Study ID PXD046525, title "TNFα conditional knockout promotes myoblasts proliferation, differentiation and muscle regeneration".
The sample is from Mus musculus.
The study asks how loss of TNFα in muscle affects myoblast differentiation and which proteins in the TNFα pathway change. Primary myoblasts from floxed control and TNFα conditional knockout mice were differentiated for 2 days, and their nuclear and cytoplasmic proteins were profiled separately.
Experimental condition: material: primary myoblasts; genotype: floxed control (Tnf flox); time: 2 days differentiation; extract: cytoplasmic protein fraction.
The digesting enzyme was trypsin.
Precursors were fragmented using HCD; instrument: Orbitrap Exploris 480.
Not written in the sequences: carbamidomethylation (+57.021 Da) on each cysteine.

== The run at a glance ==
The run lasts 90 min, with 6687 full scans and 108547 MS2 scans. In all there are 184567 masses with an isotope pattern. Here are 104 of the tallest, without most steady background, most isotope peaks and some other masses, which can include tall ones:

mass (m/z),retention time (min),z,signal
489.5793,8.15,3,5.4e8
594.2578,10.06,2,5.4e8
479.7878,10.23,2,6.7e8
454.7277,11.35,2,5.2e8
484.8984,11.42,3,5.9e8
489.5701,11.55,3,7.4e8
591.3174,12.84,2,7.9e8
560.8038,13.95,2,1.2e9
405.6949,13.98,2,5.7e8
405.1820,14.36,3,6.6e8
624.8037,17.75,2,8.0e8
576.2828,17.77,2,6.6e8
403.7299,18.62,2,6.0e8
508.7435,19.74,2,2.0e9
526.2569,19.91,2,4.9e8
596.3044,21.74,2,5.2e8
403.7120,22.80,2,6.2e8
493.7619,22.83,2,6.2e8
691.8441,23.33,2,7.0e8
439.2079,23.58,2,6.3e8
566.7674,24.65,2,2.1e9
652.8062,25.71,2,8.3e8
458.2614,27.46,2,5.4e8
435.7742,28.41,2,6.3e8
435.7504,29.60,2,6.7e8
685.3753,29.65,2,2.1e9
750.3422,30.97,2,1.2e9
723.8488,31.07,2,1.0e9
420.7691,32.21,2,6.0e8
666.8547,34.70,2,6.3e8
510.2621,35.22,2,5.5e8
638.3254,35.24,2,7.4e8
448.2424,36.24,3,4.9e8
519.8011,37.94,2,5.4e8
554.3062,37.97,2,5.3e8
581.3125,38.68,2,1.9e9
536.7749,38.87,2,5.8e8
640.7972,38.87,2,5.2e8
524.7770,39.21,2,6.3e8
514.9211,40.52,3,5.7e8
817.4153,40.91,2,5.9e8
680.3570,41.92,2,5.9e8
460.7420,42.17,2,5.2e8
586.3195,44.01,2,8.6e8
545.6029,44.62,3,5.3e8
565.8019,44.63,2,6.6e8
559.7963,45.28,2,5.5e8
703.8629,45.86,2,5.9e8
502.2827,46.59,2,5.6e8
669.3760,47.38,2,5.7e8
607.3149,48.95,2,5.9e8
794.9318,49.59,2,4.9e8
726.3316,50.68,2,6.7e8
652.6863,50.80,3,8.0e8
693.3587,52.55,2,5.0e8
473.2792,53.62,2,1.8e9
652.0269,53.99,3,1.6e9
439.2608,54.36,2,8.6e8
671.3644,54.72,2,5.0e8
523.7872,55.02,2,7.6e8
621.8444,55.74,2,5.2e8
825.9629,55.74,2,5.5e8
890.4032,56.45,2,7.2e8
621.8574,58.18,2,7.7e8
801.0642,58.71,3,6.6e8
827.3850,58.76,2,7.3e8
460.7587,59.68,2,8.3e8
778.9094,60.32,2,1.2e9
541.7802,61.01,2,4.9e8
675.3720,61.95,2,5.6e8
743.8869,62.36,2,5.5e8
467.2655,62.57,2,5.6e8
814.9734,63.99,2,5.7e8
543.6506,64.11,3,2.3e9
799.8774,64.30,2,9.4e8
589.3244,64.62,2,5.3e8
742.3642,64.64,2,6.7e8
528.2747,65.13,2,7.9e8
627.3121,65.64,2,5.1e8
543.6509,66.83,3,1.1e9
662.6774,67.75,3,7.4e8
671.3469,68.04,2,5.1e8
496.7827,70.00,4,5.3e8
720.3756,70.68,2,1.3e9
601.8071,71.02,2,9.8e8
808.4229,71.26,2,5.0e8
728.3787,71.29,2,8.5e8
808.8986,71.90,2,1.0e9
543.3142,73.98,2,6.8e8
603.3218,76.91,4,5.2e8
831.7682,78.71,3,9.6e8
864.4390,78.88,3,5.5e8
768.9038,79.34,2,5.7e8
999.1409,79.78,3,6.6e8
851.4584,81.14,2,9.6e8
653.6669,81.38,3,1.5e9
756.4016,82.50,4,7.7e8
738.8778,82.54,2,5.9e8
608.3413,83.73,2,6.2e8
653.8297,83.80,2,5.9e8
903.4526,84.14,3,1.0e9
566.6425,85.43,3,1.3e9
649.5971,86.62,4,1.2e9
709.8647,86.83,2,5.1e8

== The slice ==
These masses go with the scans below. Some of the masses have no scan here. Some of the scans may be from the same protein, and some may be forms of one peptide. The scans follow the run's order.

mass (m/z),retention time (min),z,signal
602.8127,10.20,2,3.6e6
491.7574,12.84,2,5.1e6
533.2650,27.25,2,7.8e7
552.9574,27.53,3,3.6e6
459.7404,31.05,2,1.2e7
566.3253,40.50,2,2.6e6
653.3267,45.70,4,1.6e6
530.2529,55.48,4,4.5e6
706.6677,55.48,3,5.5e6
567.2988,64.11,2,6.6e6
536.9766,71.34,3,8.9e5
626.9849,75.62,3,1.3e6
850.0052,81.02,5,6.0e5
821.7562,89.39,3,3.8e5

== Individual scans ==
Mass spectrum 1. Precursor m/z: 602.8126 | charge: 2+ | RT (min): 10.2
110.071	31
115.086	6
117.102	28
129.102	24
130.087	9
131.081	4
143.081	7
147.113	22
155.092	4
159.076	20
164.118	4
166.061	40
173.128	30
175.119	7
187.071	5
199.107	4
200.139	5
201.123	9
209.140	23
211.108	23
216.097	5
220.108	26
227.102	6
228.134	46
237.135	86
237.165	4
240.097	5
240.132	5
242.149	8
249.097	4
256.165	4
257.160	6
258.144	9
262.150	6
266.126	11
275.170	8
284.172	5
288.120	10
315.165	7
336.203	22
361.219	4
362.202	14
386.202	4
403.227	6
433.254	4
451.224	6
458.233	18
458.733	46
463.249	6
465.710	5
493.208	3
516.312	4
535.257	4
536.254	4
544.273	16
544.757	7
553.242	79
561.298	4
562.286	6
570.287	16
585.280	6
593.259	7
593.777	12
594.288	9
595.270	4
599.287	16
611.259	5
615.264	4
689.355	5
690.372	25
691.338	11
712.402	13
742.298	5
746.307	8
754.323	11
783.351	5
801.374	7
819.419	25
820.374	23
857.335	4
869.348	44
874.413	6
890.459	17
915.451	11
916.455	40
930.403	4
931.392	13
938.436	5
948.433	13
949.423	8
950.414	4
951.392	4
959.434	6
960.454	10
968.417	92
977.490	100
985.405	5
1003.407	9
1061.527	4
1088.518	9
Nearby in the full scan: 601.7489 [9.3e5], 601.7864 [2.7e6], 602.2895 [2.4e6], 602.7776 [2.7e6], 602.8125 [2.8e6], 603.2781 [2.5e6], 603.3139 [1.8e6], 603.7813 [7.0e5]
Peaks accounted for:
- 147.113: y1
- 275.170: y2
- 403.227: y3
- 516.312: y4
- 690.372: y6
- 819.419: y7
- 890.459: y8
- 977.490: y9
- 228.134: b2
- 315.165: b3
- 386.202: b4
- 129.102: y1-H2O
- 130.087: y1-NH3
- 257.160: y2-H2O
- 258.144: y2-NH3
- 960.454: y9-NH3
- 1088.518: y10-NH3
- 544.273: y10-H2O^2
- 544.757: y10-NH3^2
- 211.108: b2-NH3
- 200.139: a2
- 594.288: precursor-NH3^2
- 288.120: int SAE
Ranked matches: {"VQSAESSLQQK": "secure, 99%"}
Source protein: RUN and FYVE domain-containing protein 1 (Rufy1, Q8BIJ7)
Probable second peptide in the scan: VHVDCMTSQK (2+, m/z 602.78): b2 237.135, b3 336.203, y3 362.202, b4 451.224, y4 463.249, b5 611.259, b6 742.298, y6 754.323, y7 869.348, y8 968.417

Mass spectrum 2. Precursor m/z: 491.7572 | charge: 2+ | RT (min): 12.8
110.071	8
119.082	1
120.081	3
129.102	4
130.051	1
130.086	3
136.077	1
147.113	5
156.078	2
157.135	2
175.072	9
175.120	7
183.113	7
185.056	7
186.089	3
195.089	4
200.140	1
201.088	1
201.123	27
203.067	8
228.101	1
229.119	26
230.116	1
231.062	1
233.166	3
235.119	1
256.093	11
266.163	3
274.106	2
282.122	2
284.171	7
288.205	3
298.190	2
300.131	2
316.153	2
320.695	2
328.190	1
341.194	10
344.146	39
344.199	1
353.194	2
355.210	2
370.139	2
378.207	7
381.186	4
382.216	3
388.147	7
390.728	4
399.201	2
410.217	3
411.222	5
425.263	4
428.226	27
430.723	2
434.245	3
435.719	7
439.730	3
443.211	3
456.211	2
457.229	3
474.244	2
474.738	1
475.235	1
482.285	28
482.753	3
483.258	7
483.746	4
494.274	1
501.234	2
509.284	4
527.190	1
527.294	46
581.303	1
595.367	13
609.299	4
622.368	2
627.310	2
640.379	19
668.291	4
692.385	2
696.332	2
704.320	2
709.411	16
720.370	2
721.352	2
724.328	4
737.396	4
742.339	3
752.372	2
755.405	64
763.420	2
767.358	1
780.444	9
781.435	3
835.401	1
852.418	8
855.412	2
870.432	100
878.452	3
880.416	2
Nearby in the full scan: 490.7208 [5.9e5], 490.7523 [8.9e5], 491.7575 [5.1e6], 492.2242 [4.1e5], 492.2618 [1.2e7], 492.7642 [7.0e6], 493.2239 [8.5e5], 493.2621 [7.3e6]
Peaks accounted for:
- 175.120: y1
- 288.205: y2
- 425.263: y3
- 482.285: y4
- 595.367: y5
- 298.190: y5^2
- 709.411: y6
- 355.210: y6^2
- 780.444: y7
- 390.728: y7^2
- 434.245: y8^2
- 203.067: b2
- 274.106: b3
- 388.147: b4
- 501.234: b5
- 692.385: y6-NH3
- 763.420: y7-NH3
- 382.216: y7-NH3^2
- 185.056: b2-H2O
- 256.093: b3-H2O
- 370.139: b4-H2O
- 175.072: a2
- 482.753: precursor-H2O^2
- 110.071: H immonium
Ranked matches: {"DSANIGHLR": "secure, 99%"}
Source protein: Intermembrane lipid transfer protein VPS13C (Vps13c, Q8BX70)

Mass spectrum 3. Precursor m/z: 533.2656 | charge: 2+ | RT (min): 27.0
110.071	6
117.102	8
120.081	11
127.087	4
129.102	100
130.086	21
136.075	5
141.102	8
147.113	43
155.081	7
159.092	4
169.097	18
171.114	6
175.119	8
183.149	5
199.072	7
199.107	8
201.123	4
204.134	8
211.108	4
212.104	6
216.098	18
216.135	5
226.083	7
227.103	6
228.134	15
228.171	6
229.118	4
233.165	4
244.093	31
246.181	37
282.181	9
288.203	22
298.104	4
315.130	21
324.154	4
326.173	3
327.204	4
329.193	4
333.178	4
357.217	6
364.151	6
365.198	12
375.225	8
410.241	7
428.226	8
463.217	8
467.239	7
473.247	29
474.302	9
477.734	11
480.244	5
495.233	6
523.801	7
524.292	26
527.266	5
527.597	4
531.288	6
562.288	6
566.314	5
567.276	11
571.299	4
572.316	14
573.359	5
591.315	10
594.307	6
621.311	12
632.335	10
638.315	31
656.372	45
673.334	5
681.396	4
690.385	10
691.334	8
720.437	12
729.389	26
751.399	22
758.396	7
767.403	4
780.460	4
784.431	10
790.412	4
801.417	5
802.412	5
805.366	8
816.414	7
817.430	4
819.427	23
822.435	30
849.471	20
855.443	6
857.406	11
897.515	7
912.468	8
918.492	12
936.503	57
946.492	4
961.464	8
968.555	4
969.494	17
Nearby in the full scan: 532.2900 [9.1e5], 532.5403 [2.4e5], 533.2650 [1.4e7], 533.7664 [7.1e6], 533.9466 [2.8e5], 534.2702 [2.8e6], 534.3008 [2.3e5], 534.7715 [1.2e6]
Peaks accounted for:
- 147.113: y1
- 204.134: y2
- 333.178: y3
- 480.244: y4
- 567.276: y5
- 638.315: y6
- 751.399: y7
- 822.435: y8
- 244.093: b2
- 315.130: b3
- 129.102: y1-H2O
- 130.086: y1-NH3
- 463.217: y4-NH3
- 467.239: y9-H2O^2
- 226.083: b2-H2O
- 298.104: b3-NH3
- 216.098: a2
- 364.151: int SFE
- 120.081: F immonium
Ranked matches: {"NEAIASFEGK": "secure, 99%"}
Source protein: RUN and FYVE domain-containing protein 1 (Rufy1, Q8BIJ7)
Probable second peptide in the scan: KSEFVVEVK (2+, m/z 532.80): b2 216.135, y2 246.181, y3 375.225, y5 573.359, b5 591.315, b6 690.385, b7 819.427, y7 849.471, b8 918.492, y8 936.503

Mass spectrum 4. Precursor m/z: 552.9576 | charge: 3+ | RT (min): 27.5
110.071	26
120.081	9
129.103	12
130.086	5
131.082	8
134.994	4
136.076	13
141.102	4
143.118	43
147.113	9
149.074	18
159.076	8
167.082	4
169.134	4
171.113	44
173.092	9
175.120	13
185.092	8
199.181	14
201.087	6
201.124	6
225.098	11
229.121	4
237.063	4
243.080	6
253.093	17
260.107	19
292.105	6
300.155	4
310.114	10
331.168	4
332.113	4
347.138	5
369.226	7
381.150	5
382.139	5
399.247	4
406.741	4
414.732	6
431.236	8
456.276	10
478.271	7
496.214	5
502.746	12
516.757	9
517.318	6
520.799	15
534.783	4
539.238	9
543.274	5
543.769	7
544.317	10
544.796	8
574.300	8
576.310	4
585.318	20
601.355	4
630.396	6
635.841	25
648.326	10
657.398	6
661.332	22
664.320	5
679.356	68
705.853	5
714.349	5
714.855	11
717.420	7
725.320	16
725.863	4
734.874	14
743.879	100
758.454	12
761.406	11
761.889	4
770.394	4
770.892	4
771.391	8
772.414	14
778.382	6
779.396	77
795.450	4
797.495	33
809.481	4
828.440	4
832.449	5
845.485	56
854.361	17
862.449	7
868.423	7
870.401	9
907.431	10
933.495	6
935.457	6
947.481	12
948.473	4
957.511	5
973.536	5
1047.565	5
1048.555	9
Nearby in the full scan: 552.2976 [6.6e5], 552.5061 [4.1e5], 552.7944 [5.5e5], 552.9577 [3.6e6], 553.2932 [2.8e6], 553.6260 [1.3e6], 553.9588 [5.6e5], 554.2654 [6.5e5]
Peaks accounted for:
- 175.120: y1
- 369.226: y3
- 406.741: y7^2
- 456.276: y8^2
- 520.799: y9^2
- 585.318: y10^2
- 635.841: y11^2
- 679.356: y12^2
- 743.879: y13^2
- 779.396: y14^2
- 171.113: b2
- 300.155: b3
- 795.450: y7-NH3
- 576.310: y10-H2O^2
- 734.874: y13-H2O^2
- 770.394: y14-H2O^2
- 143.118: a2
- 770.892: y14-H2O^2 M+1
Ranked matches: {"VAESTEEVSSLRPPR": "secure, 99%"}
Source protein: Intermembrane lipid transfer protein VPS13C (Vps13c, Q8BX70)
Probable second peptide in the scan: DHEWGFCR (2+, m/z 553.73): b2 253.093, b3 382.139, y4 539.238, y5 725.320, y6 854.361

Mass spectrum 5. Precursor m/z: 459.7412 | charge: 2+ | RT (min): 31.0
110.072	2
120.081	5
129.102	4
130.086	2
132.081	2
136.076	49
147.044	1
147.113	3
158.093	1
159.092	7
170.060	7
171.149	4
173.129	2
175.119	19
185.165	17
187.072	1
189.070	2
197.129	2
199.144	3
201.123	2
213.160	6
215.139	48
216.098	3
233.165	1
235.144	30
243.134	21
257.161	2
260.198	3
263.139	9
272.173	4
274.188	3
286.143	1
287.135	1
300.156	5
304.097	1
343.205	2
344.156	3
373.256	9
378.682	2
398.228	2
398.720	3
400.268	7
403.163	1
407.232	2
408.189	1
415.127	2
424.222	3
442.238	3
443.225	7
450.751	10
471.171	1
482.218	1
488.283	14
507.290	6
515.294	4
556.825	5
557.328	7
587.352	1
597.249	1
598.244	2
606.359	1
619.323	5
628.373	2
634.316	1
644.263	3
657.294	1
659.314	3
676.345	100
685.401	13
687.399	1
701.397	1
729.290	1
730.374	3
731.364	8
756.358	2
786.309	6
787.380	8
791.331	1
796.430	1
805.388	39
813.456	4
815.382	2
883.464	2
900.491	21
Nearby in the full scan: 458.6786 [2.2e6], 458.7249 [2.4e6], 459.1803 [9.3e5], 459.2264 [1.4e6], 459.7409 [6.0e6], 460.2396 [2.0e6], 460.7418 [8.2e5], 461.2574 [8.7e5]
Peaks accounted for:
- 175.119: y1
- 274.188: y2
- 373.256: y3
- 488.283: y4
- 619.323: y5
- 676.345: y6
- 805.388: y7
- 243.134: b2
- 300.156: b3
- 158.093: y1-NH3
- 257.161: y2-NH3
- 659.314: y6-NH3
- 787.380: y7-H2O
- 215.139: a2
- 171.149: int VV-CO
- 187.072: int EG
- 189.070: int GM
- 199.144: int VV
- 304.097: int GMD
- 403.163: int GMDV
Ranked matches: {"LEGMDVVR": "secure, 99%"}
Source protein: Peptidyl-prolyl cis-trans isomerase B (Ppib, P24369)

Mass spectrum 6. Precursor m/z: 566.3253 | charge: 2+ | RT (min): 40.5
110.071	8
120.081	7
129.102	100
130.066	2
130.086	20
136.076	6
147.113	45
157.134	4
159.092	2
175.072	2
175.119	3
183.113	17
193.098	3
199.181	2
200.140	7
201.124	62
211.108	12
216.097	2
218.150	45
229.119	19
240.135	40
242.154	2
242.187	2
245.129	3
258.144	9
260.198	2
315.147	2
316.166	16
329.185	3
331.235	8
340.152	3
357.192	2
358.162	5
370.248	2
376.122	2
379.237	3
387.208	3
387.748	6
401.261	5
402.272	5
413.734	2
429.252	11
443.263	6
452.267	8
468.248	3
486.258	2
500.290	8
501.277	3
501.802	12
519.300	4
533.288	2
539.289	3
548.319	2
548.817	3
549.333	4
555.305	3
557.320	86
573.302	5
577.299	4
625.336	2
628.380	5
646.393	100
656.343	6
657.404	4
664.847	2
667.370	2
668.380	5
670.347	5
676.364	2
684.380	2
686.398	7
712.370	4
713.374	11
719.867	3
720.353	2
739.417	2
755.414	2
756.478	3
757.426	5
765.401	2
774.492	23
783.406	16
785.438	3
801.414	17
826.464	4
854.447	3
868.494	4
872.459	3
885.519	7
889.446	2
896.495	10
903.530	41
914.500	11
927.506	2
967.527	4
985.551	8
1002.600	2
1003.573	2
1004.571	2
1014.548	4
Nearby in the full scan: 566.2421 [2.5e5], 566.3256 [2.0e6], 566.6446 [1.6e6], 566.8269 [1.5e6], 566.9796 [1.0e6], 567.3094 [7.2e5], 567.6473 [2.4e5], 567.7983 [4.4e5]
Peaks accounted for:
- 147.113: y1
- 218.150: y2
- 331.235: y3
- 402.272: y4
- 646.393: y6
- 774.492: y7
- 387.748: y7^2
- 903.530: y8
- 452.267: y8^2
- 1002.600: y9
- 501.802: y9^2
- 229.119: b2
- 358.162: b3
- 486.258: b4
- 801.414: b7
- 914.500: b8
- 129.102: y1-H2O
- 130.086: y1-NH3
- 200.140: y2-H2O
- 379.237: y7-NH3^2
- 885.519: y8-H2O
- 443.263: y8-H2O^2
- 211.108: b2-H2O
- 340.152: b3-H2O
- 468.248: b4-H2O
- 712.370: b6-H2O
- 783.406: b7-H2O
- 896.495: b8-H2O
- 967.527: b9-H2O
- 201.124: a2
- 557.320: precursor-H2O^2
- 240.135: int EK-H2O
- 245.129: int PF
- 258.144: int EK
- 316.166: int PFA
- 429.252: int PFAI
- 500.290: int PFAIA
- 120.081: F immonium
Ranked matches: {"EVEKPFAIAK": "secure, 99%"}
Source protein: Peptidyl-prolyl cis-trans isomerase B (Ppib, P24369)

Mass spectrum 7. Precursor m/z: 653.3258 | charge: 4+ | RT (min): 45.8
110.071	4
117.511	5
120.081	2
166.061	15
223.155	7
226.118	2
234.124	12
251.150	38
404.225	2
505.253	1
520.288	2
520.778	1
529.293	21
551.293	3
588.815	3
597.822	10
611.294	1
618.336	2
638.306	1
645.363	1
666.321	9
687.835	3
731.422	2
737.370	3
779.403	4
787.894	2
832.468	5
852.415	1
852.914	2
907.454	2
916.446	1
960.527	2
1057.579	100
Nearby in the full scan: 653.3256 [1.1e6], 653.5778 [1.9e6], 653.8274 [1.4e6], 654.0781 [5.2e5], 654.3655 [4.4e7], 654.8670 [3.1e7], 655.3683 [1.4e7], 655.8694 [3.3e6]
Peaks accounted for:
- 404.225: y4
- 551.293: y5
- 666.321: y6
- 779.403: y7
- 907.454: y8
- 251.150: b2
- 638.306: b11^2
- 687.835: b12^2
- 737.370: b13^2
- 787.894: b14^2
- 852.415: b15^2
- 916.446: b16^2
- 611.294: b16^3
- 223.155: a2
- 110.071: H immonium
- 120.081: F immonium
- 852.914: b15^2 M+1
Ranked matches: {"HLDGIEHTKEDVVTEQIDFSAAR": "probable, 90%"}
Source protein: PALM2-AKAP2 fusion protein (Pakap, O54931)

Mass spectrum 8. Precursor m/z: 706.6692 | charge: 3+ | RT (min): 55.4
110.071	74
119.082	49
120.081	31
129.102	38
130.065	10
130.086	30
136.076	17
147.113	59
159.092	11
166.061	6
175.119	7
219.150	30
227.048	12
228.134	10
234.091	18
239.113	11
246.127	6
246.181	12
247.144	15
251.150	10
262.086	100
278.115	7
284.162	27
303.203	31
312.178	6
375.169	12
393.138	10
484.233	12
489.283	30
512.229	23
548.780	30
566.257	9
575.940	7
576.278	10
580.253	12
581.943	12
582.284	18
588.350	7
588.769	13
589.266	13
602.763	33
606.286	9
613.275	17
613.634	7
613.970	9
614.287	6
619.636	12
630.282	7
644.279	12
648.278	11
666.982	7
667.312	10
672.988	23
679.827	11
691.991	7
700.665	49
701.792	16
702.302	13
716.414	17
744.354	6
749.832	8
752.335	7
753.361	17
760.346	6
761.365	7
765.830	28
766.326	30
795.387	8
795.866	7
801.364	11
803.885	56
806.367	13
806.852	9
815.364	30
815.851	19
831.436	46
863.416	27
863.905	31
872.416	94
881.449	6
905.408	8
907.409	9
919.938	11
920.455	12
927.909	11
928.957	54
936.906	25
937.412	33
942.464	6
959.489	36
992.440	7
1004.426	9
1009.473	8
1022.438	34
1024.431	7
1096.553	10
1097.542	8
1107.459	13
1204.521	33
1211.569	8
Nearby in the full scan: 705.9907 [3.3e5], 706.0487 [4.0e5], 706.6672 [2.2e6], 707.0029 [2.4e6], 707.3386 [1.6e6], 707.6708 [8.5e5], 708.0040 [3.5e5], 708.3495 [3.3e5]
Peaks accounted for:
- 147.113: y1
- 246.181: y2
- 303.203: y3
- 489.283: y4
- 588.350: y5
- 716.414: y6
- 831.436: y7
- 959.489: y8
- 1096.553: y9
- 548.780: y9^2
- 1211.569: y10
- 679.827: y11^2
- 753.361: y12^2
- 803.885: y13^2
- 872.416: y14^2
- 581.943: y14^3
- 928.957: y15^2
- 619.636: y15^3
- 672.988: y16^3
- 262.086: b2
- 375.169: b3
- 512.229: b4
- 613.275: b5
- 760.346: b6
- 907.409: b7
- 1022.438: b8
- 580.253: b9^2
- 644.279: b10^2
- 701.792: b11^2
- 765.830: b12^2
- 815.364: b13^2
- 936.906: b15^2
- 129.102: y1-H2O
- 130.086: y1-NH3
- 942.464: y8-NH3
- 744.354: y12-H2O^2
- 863.416: y14-H2O^2
- 863.905: y14-NH3^2
- 1004.426: b8-H2O
- 806.852: b13-NH3^2
- 927.909: b15-H2O^2
- 234.091: a2
- 484.233: a4
- 700.665: precursor-H2O^3
- 228.134: int QV
- 239.113: int HT
- 251.150: int IH
- 110.071: H immonium
- 120.081: F immonium
- 159.092: W immonium
- 766.326: b12^2 M+1
- 937.412: b15^2 M+1
Ranked matches: {"TCIHTFFDHQDQVWGVK": "secure, 99%"}
Source protein: Superkiller complex protein 8 (Skic8, Q9ERF3)

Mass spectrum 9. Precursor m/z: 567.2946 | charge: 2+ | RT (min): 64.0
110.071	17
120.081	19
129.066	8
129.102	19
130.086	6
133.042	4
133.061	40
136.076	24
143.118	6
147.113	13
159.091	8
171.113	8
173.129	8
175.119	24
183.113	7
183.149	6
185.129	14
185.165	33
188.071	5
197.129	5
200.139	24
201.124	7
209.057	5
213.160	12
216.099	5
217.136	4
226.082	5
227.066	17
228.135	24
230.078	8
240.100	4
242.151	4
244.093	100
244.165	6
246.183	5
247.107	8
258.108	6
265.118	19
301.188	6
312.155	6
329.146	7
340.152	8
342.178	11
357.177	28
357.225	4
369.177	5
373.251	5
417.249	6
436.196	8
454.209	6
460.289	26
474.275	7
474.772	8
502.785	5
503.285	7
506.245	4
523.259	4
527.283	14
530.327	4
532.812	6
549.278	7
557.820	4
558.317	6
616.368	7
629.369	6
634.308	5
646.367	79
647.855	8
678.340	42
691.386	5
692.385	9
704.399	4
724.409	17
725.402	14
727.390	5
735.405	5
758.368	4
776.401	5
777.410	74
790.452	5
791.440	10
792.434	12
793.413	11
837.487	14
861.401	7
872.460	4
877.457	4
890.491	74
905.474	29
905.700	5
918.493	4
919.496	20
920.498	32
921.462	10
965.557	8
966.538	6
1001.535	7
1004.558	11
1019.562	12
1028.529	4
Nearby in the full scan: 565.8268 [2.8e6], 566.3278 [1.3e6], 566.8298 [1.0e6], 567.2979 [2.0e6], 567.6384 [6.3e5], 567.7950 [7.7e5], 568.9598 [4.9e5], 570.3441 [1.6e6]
Peaks accounted for:
- 175.119: y1
- 460.289: y4
- 646.367: y5
- 777.410: y6
- 890.491: y7
- 244.093: b2
- 357.177: b3
- 226.082: b2-H2O
- 227.066: b2-NH3
- 340.152: b3-NH3
- 216.099: a2
- 159.091: W immonium
Ranked matches: {"DQLMWSVVR": "secure, 99%"}
Source protein: Intermembrane lipid transfer protein VPS13C (Vps13c, Q8BX70)

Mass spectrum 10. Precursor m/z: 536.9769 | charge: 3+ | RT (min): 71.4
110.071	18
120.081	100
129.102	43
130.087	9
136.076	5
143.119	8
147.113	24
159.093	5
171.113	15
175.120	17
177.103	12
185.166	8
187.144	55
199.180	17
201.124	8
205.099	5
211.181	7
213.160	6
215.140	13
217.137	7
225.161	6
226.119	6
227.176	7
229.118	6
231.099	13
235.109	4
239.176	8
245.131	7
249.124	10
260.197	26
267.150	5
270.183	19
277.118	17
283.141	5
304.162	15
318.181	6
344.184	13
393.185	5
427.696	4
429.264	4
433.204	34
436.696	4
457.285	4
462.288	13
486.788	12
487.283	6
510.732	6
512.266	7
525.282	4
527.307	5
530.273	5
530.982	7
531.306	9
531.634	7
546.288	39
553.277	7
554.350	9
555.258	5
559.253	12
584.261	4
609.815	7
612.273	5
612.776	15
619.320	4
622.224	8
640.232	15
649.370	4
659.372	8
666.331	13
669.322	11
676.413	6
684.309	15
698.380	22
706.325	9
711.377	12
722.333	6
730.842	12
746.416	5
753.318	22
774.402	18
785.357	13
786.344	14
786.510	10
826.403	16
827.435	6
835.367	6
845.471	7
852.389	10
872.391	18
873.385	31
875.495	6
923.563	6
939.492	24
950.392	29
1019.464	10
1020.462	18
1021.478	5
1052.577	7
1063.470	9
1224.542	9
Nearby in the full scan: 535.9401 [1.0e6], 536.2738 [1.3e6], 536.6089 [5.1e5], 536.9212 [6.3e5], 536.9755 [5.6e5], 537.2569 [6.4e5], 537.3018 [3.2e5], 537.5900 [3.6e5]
Peaks accounted for:
- 147.113: y1
- 260.197: y2
- 187.144: y3^2
- 786.510: y7
- 923.563: y8
- 462.288: y8^2
- 554.350: y10^2
- 676.413: y12^2
- 129.102: y1-H2O
- 130.087: y1-NH3
- 555.258: b5-H2O
- 669.322: b6-NH3
- 553.277: b10-H2O^2
- 609.815: b11-H2O^2
- 531.306: precursor-NH3^3
- 110.071: H immonium
Ranked matches: {"QEMIAIHSVNLLLK": "secure, 99%"}
Source protein: Intermembrane lipid transfer protein VPS13C (Vps13c, Q8BX70)
Probable second peptide in the scan: LGVLGFFSTGDEHAR (3+, m/z 535.94): b2 171.113, y1 175.120, b3 270.183, y6 684.309, y7 785.357, y8 872.391

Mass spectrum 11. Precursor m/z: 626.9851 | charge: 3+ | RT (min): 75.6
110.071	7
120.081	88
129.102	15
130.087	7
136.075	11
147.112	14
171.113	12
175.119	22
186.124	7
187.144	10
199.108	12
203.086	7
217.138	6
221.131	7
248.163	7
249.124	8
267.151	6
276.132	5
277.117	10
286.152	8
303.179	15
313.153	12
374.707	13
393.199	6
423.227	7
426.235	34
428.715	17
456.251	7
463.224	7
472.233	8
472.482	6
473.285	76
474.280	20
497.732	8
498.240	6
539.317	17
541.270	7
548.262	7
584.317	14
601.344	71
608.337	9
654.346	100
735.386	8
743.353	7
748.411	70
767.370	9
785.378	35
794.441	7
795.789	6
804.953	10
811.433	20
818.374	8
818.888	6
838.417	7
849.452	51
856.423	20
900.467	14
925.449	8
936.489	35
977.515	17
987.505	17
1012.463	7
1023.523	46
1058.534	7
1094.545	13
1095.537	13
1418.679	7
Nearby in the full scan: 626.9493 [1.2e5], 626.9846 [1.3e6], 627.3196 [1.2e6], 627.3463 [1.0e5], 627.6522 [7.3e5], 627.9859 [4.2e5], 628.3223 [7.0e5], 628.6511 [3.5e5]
Peaks accounted for:
- 175.119: y1
- 303.179: y2
- 473.285: y4
- 601.344: y5
- 748.411: y6
- 374.707: y6^2
- 849.452: y7
- 936.489: y8
- 1023.523: y9
- 1094.545: y10
- 199.108: b2
- 313.153: b4
- 426.235: b5
- 539.317: b6
- 654.346: b7
- 785.378: b8
- 856.423: b9
- 286.152: y2-NH3
- 456.251: y4-NH3
- 584.317: y5-NH3
- 767.370: b8-H2O
- 838.417: b9-H2O
- 925.449: b10-H2O
- 1012.463: b11-H2O
- 171.113: a2
- 203.086: int MA
- 221.131: int TF-CO
- 249.124: int TF
- 120.081: F immonium
Ranked matches: {"PTGGIIDMASSTFQGIQR": "secure, 99%"}
Source protein: Intermembrane lipid transfer protein VPS13C (Vps13c, Q8BX70)

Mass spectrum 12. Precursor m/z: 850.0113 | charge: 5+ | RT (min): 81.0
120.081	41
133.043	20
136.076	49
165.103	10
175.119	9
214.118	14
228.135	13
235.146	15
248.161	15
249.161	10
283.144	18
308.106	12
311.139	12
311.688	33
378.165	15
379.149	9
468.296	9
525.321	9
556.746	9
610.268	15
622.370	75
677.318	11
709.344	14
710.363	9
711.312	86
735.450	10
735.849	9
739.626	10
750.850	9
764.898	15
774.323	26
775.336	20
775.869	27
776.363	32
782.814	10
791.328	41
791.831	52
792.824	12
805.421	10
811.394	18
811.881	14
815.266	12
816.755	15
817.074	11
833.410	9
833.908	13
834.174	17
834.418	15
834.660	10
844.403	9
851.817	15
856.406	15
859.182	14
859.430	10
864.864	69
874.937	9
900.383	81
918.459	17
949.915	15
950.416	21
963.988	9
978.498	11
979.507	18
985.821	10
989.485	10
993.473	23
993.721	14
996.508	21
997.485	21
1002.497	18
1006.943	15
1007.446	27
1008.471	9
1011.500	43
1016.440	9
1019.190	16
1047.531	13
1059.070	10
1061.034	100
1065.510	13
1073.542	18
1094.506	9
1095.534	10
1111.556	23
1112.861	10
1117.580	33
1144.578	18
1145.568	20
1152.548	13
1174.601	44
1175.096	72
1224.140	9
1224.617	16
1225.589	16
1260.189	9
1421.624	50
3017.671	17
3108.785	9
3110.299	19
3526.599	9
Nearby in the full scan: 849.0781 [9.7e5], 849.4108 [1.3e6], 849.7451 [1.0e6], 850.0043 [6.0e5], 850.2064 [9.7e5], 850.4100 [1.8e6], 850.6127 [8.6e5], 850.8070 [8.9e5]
Peaks accounted for:
- 610.268: y6
- 709.344: y7
- 856.406: y8
- 993.473: y9
- 1094.506: y10
- 1421.624: y13
- 711.312: y13^2
- 791.328: y14^2
- 864.864: y15^2
- 900.383: y16^2
- 949.915: y17^2
- 1006.943: y18^2
- 874.937: b17^2
- 918.459: b18^2
- 1011.500: b19^2
- 1061.034: b20^2
- 1117.580: b21^2
- 1174.601: b22^2
- 1224.140: b23^2
- 782.814: y14-NH3^2
- 1002.497: b19-H2O^2
- 249.161: a2
- 120.081: F immonium
- 133.043: C(cam) immonium
- 136.076: Y immonium
- 791.831: y14^2 M+1
- 950.416: y17^2 M+1
- 1007.446: y18^2 M+1
- 1175.096: b22^2 M+1
Ranked matches: {"IYDVQHANLAGTLSGHASWVLNVAFCPDDTHFVSSSSDK": "probable, 90%"}
Source protein: Superkiller complex protein 8 (Skic8, Q9ERF3)
Probable second peptide in the scan: YVDLTVSFAPDADGDEDLPGPPVR (3+, m/z 849.08): y1 175.119, b3 378.165, y4 468.296, y6 622.370, y7 735.450, b9 996.508

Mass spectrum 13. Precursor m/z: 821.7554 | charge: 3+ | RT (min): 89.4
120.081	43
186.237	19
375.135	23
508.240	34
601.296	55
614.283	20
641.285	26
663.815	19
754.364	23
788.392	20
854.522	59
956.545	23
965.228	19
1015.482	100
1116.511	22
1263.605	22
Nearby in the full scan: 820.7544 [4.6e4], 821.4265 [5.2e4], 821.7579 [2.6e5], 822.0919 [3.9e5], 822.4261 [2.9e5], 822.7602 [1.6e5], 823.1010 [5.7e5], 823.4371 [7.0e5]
Peaks accounted for:
- 601.296: y5
- 1015.482: y9
- 508.240: y9^2
- 1116.511: y10
- 1263.605: y11
- 788.392: b8
- 120.081: F immonium
Ranked matches: {"VDQGFLGAVISLFTPTTDPEAER": "uncertain, 60%"}
Source protein: Intermembrane lipid transfer protein VPS13C (Vps13c, Q8BX70), if the peptide is right

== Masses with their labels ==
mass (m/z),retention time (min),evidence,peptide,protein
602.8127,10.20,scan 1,VQSAESSLQQK,Rufy1
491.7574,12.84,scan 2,DSANIGHLR,Vps13c
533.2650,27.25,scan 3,NEAIASFEGK,Rufy1
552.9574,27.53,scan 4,VAESTEEVSSLRPPR,Vps13c
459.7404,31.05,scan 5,LEGMDVVR,Ppib
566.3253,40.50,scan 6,EVEKPFAIAK,Ppib
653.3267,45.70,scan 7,HLDGIEHTKEDVVTEQIDFSAAR,Pakap
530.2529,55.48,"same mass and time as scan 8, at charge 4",TCIHTFFDHQDQVWGVK,Skic8
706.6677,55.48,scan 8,TCIHTFFDHQDQVWGVK,Skic8
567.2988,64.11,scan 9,DQLMWSVVR,Vps13c
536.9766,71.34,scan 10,QEMIAIHSVNLLLK,Vps13c
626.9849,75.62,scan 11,PTGGIIDMASSTFQGIQR,Vps13c
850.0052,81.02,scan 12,IYDVQHANLAGTLSGHASWVLNVAFCPDDTHFVSSSSDK,Skic8
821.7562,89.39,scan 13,VDQGFLGAVISLFTPTTDPEAER (uncertain),"Vps13c, if the peptide is right"

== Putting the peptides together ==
- Scans 1 and 3: 2 peptides of RUN and FYVE domain-containing protein 1 (Rufy1, Q8BIJ7). These scans cover residues 474-494 of its 712 residues.
- Scans 2, 4, 9, 10 and 11: 5 peptides of Intermembrane lipid transfer protein VPS13C (Vps13c, Q8BX70). These scans cover residues 3348-3361, 3390-3398, 3561-3593 and 3696-3704 of its 3748 residues. Scan 13 may belong here too.
- Scans 5 and 6: 2 peptides of Peptidyl-prolyl cis-trans isomerase B (Ppib, P24369). These scans cover residues 173-180 and 206-215 of its 216 residues.
- Scans 8 and 12: 2 peptides of Superkiller complex protein 8 (Skic8, Q9ERF3). These scans cover residues 216-254 and 265-281 of its 305 residues.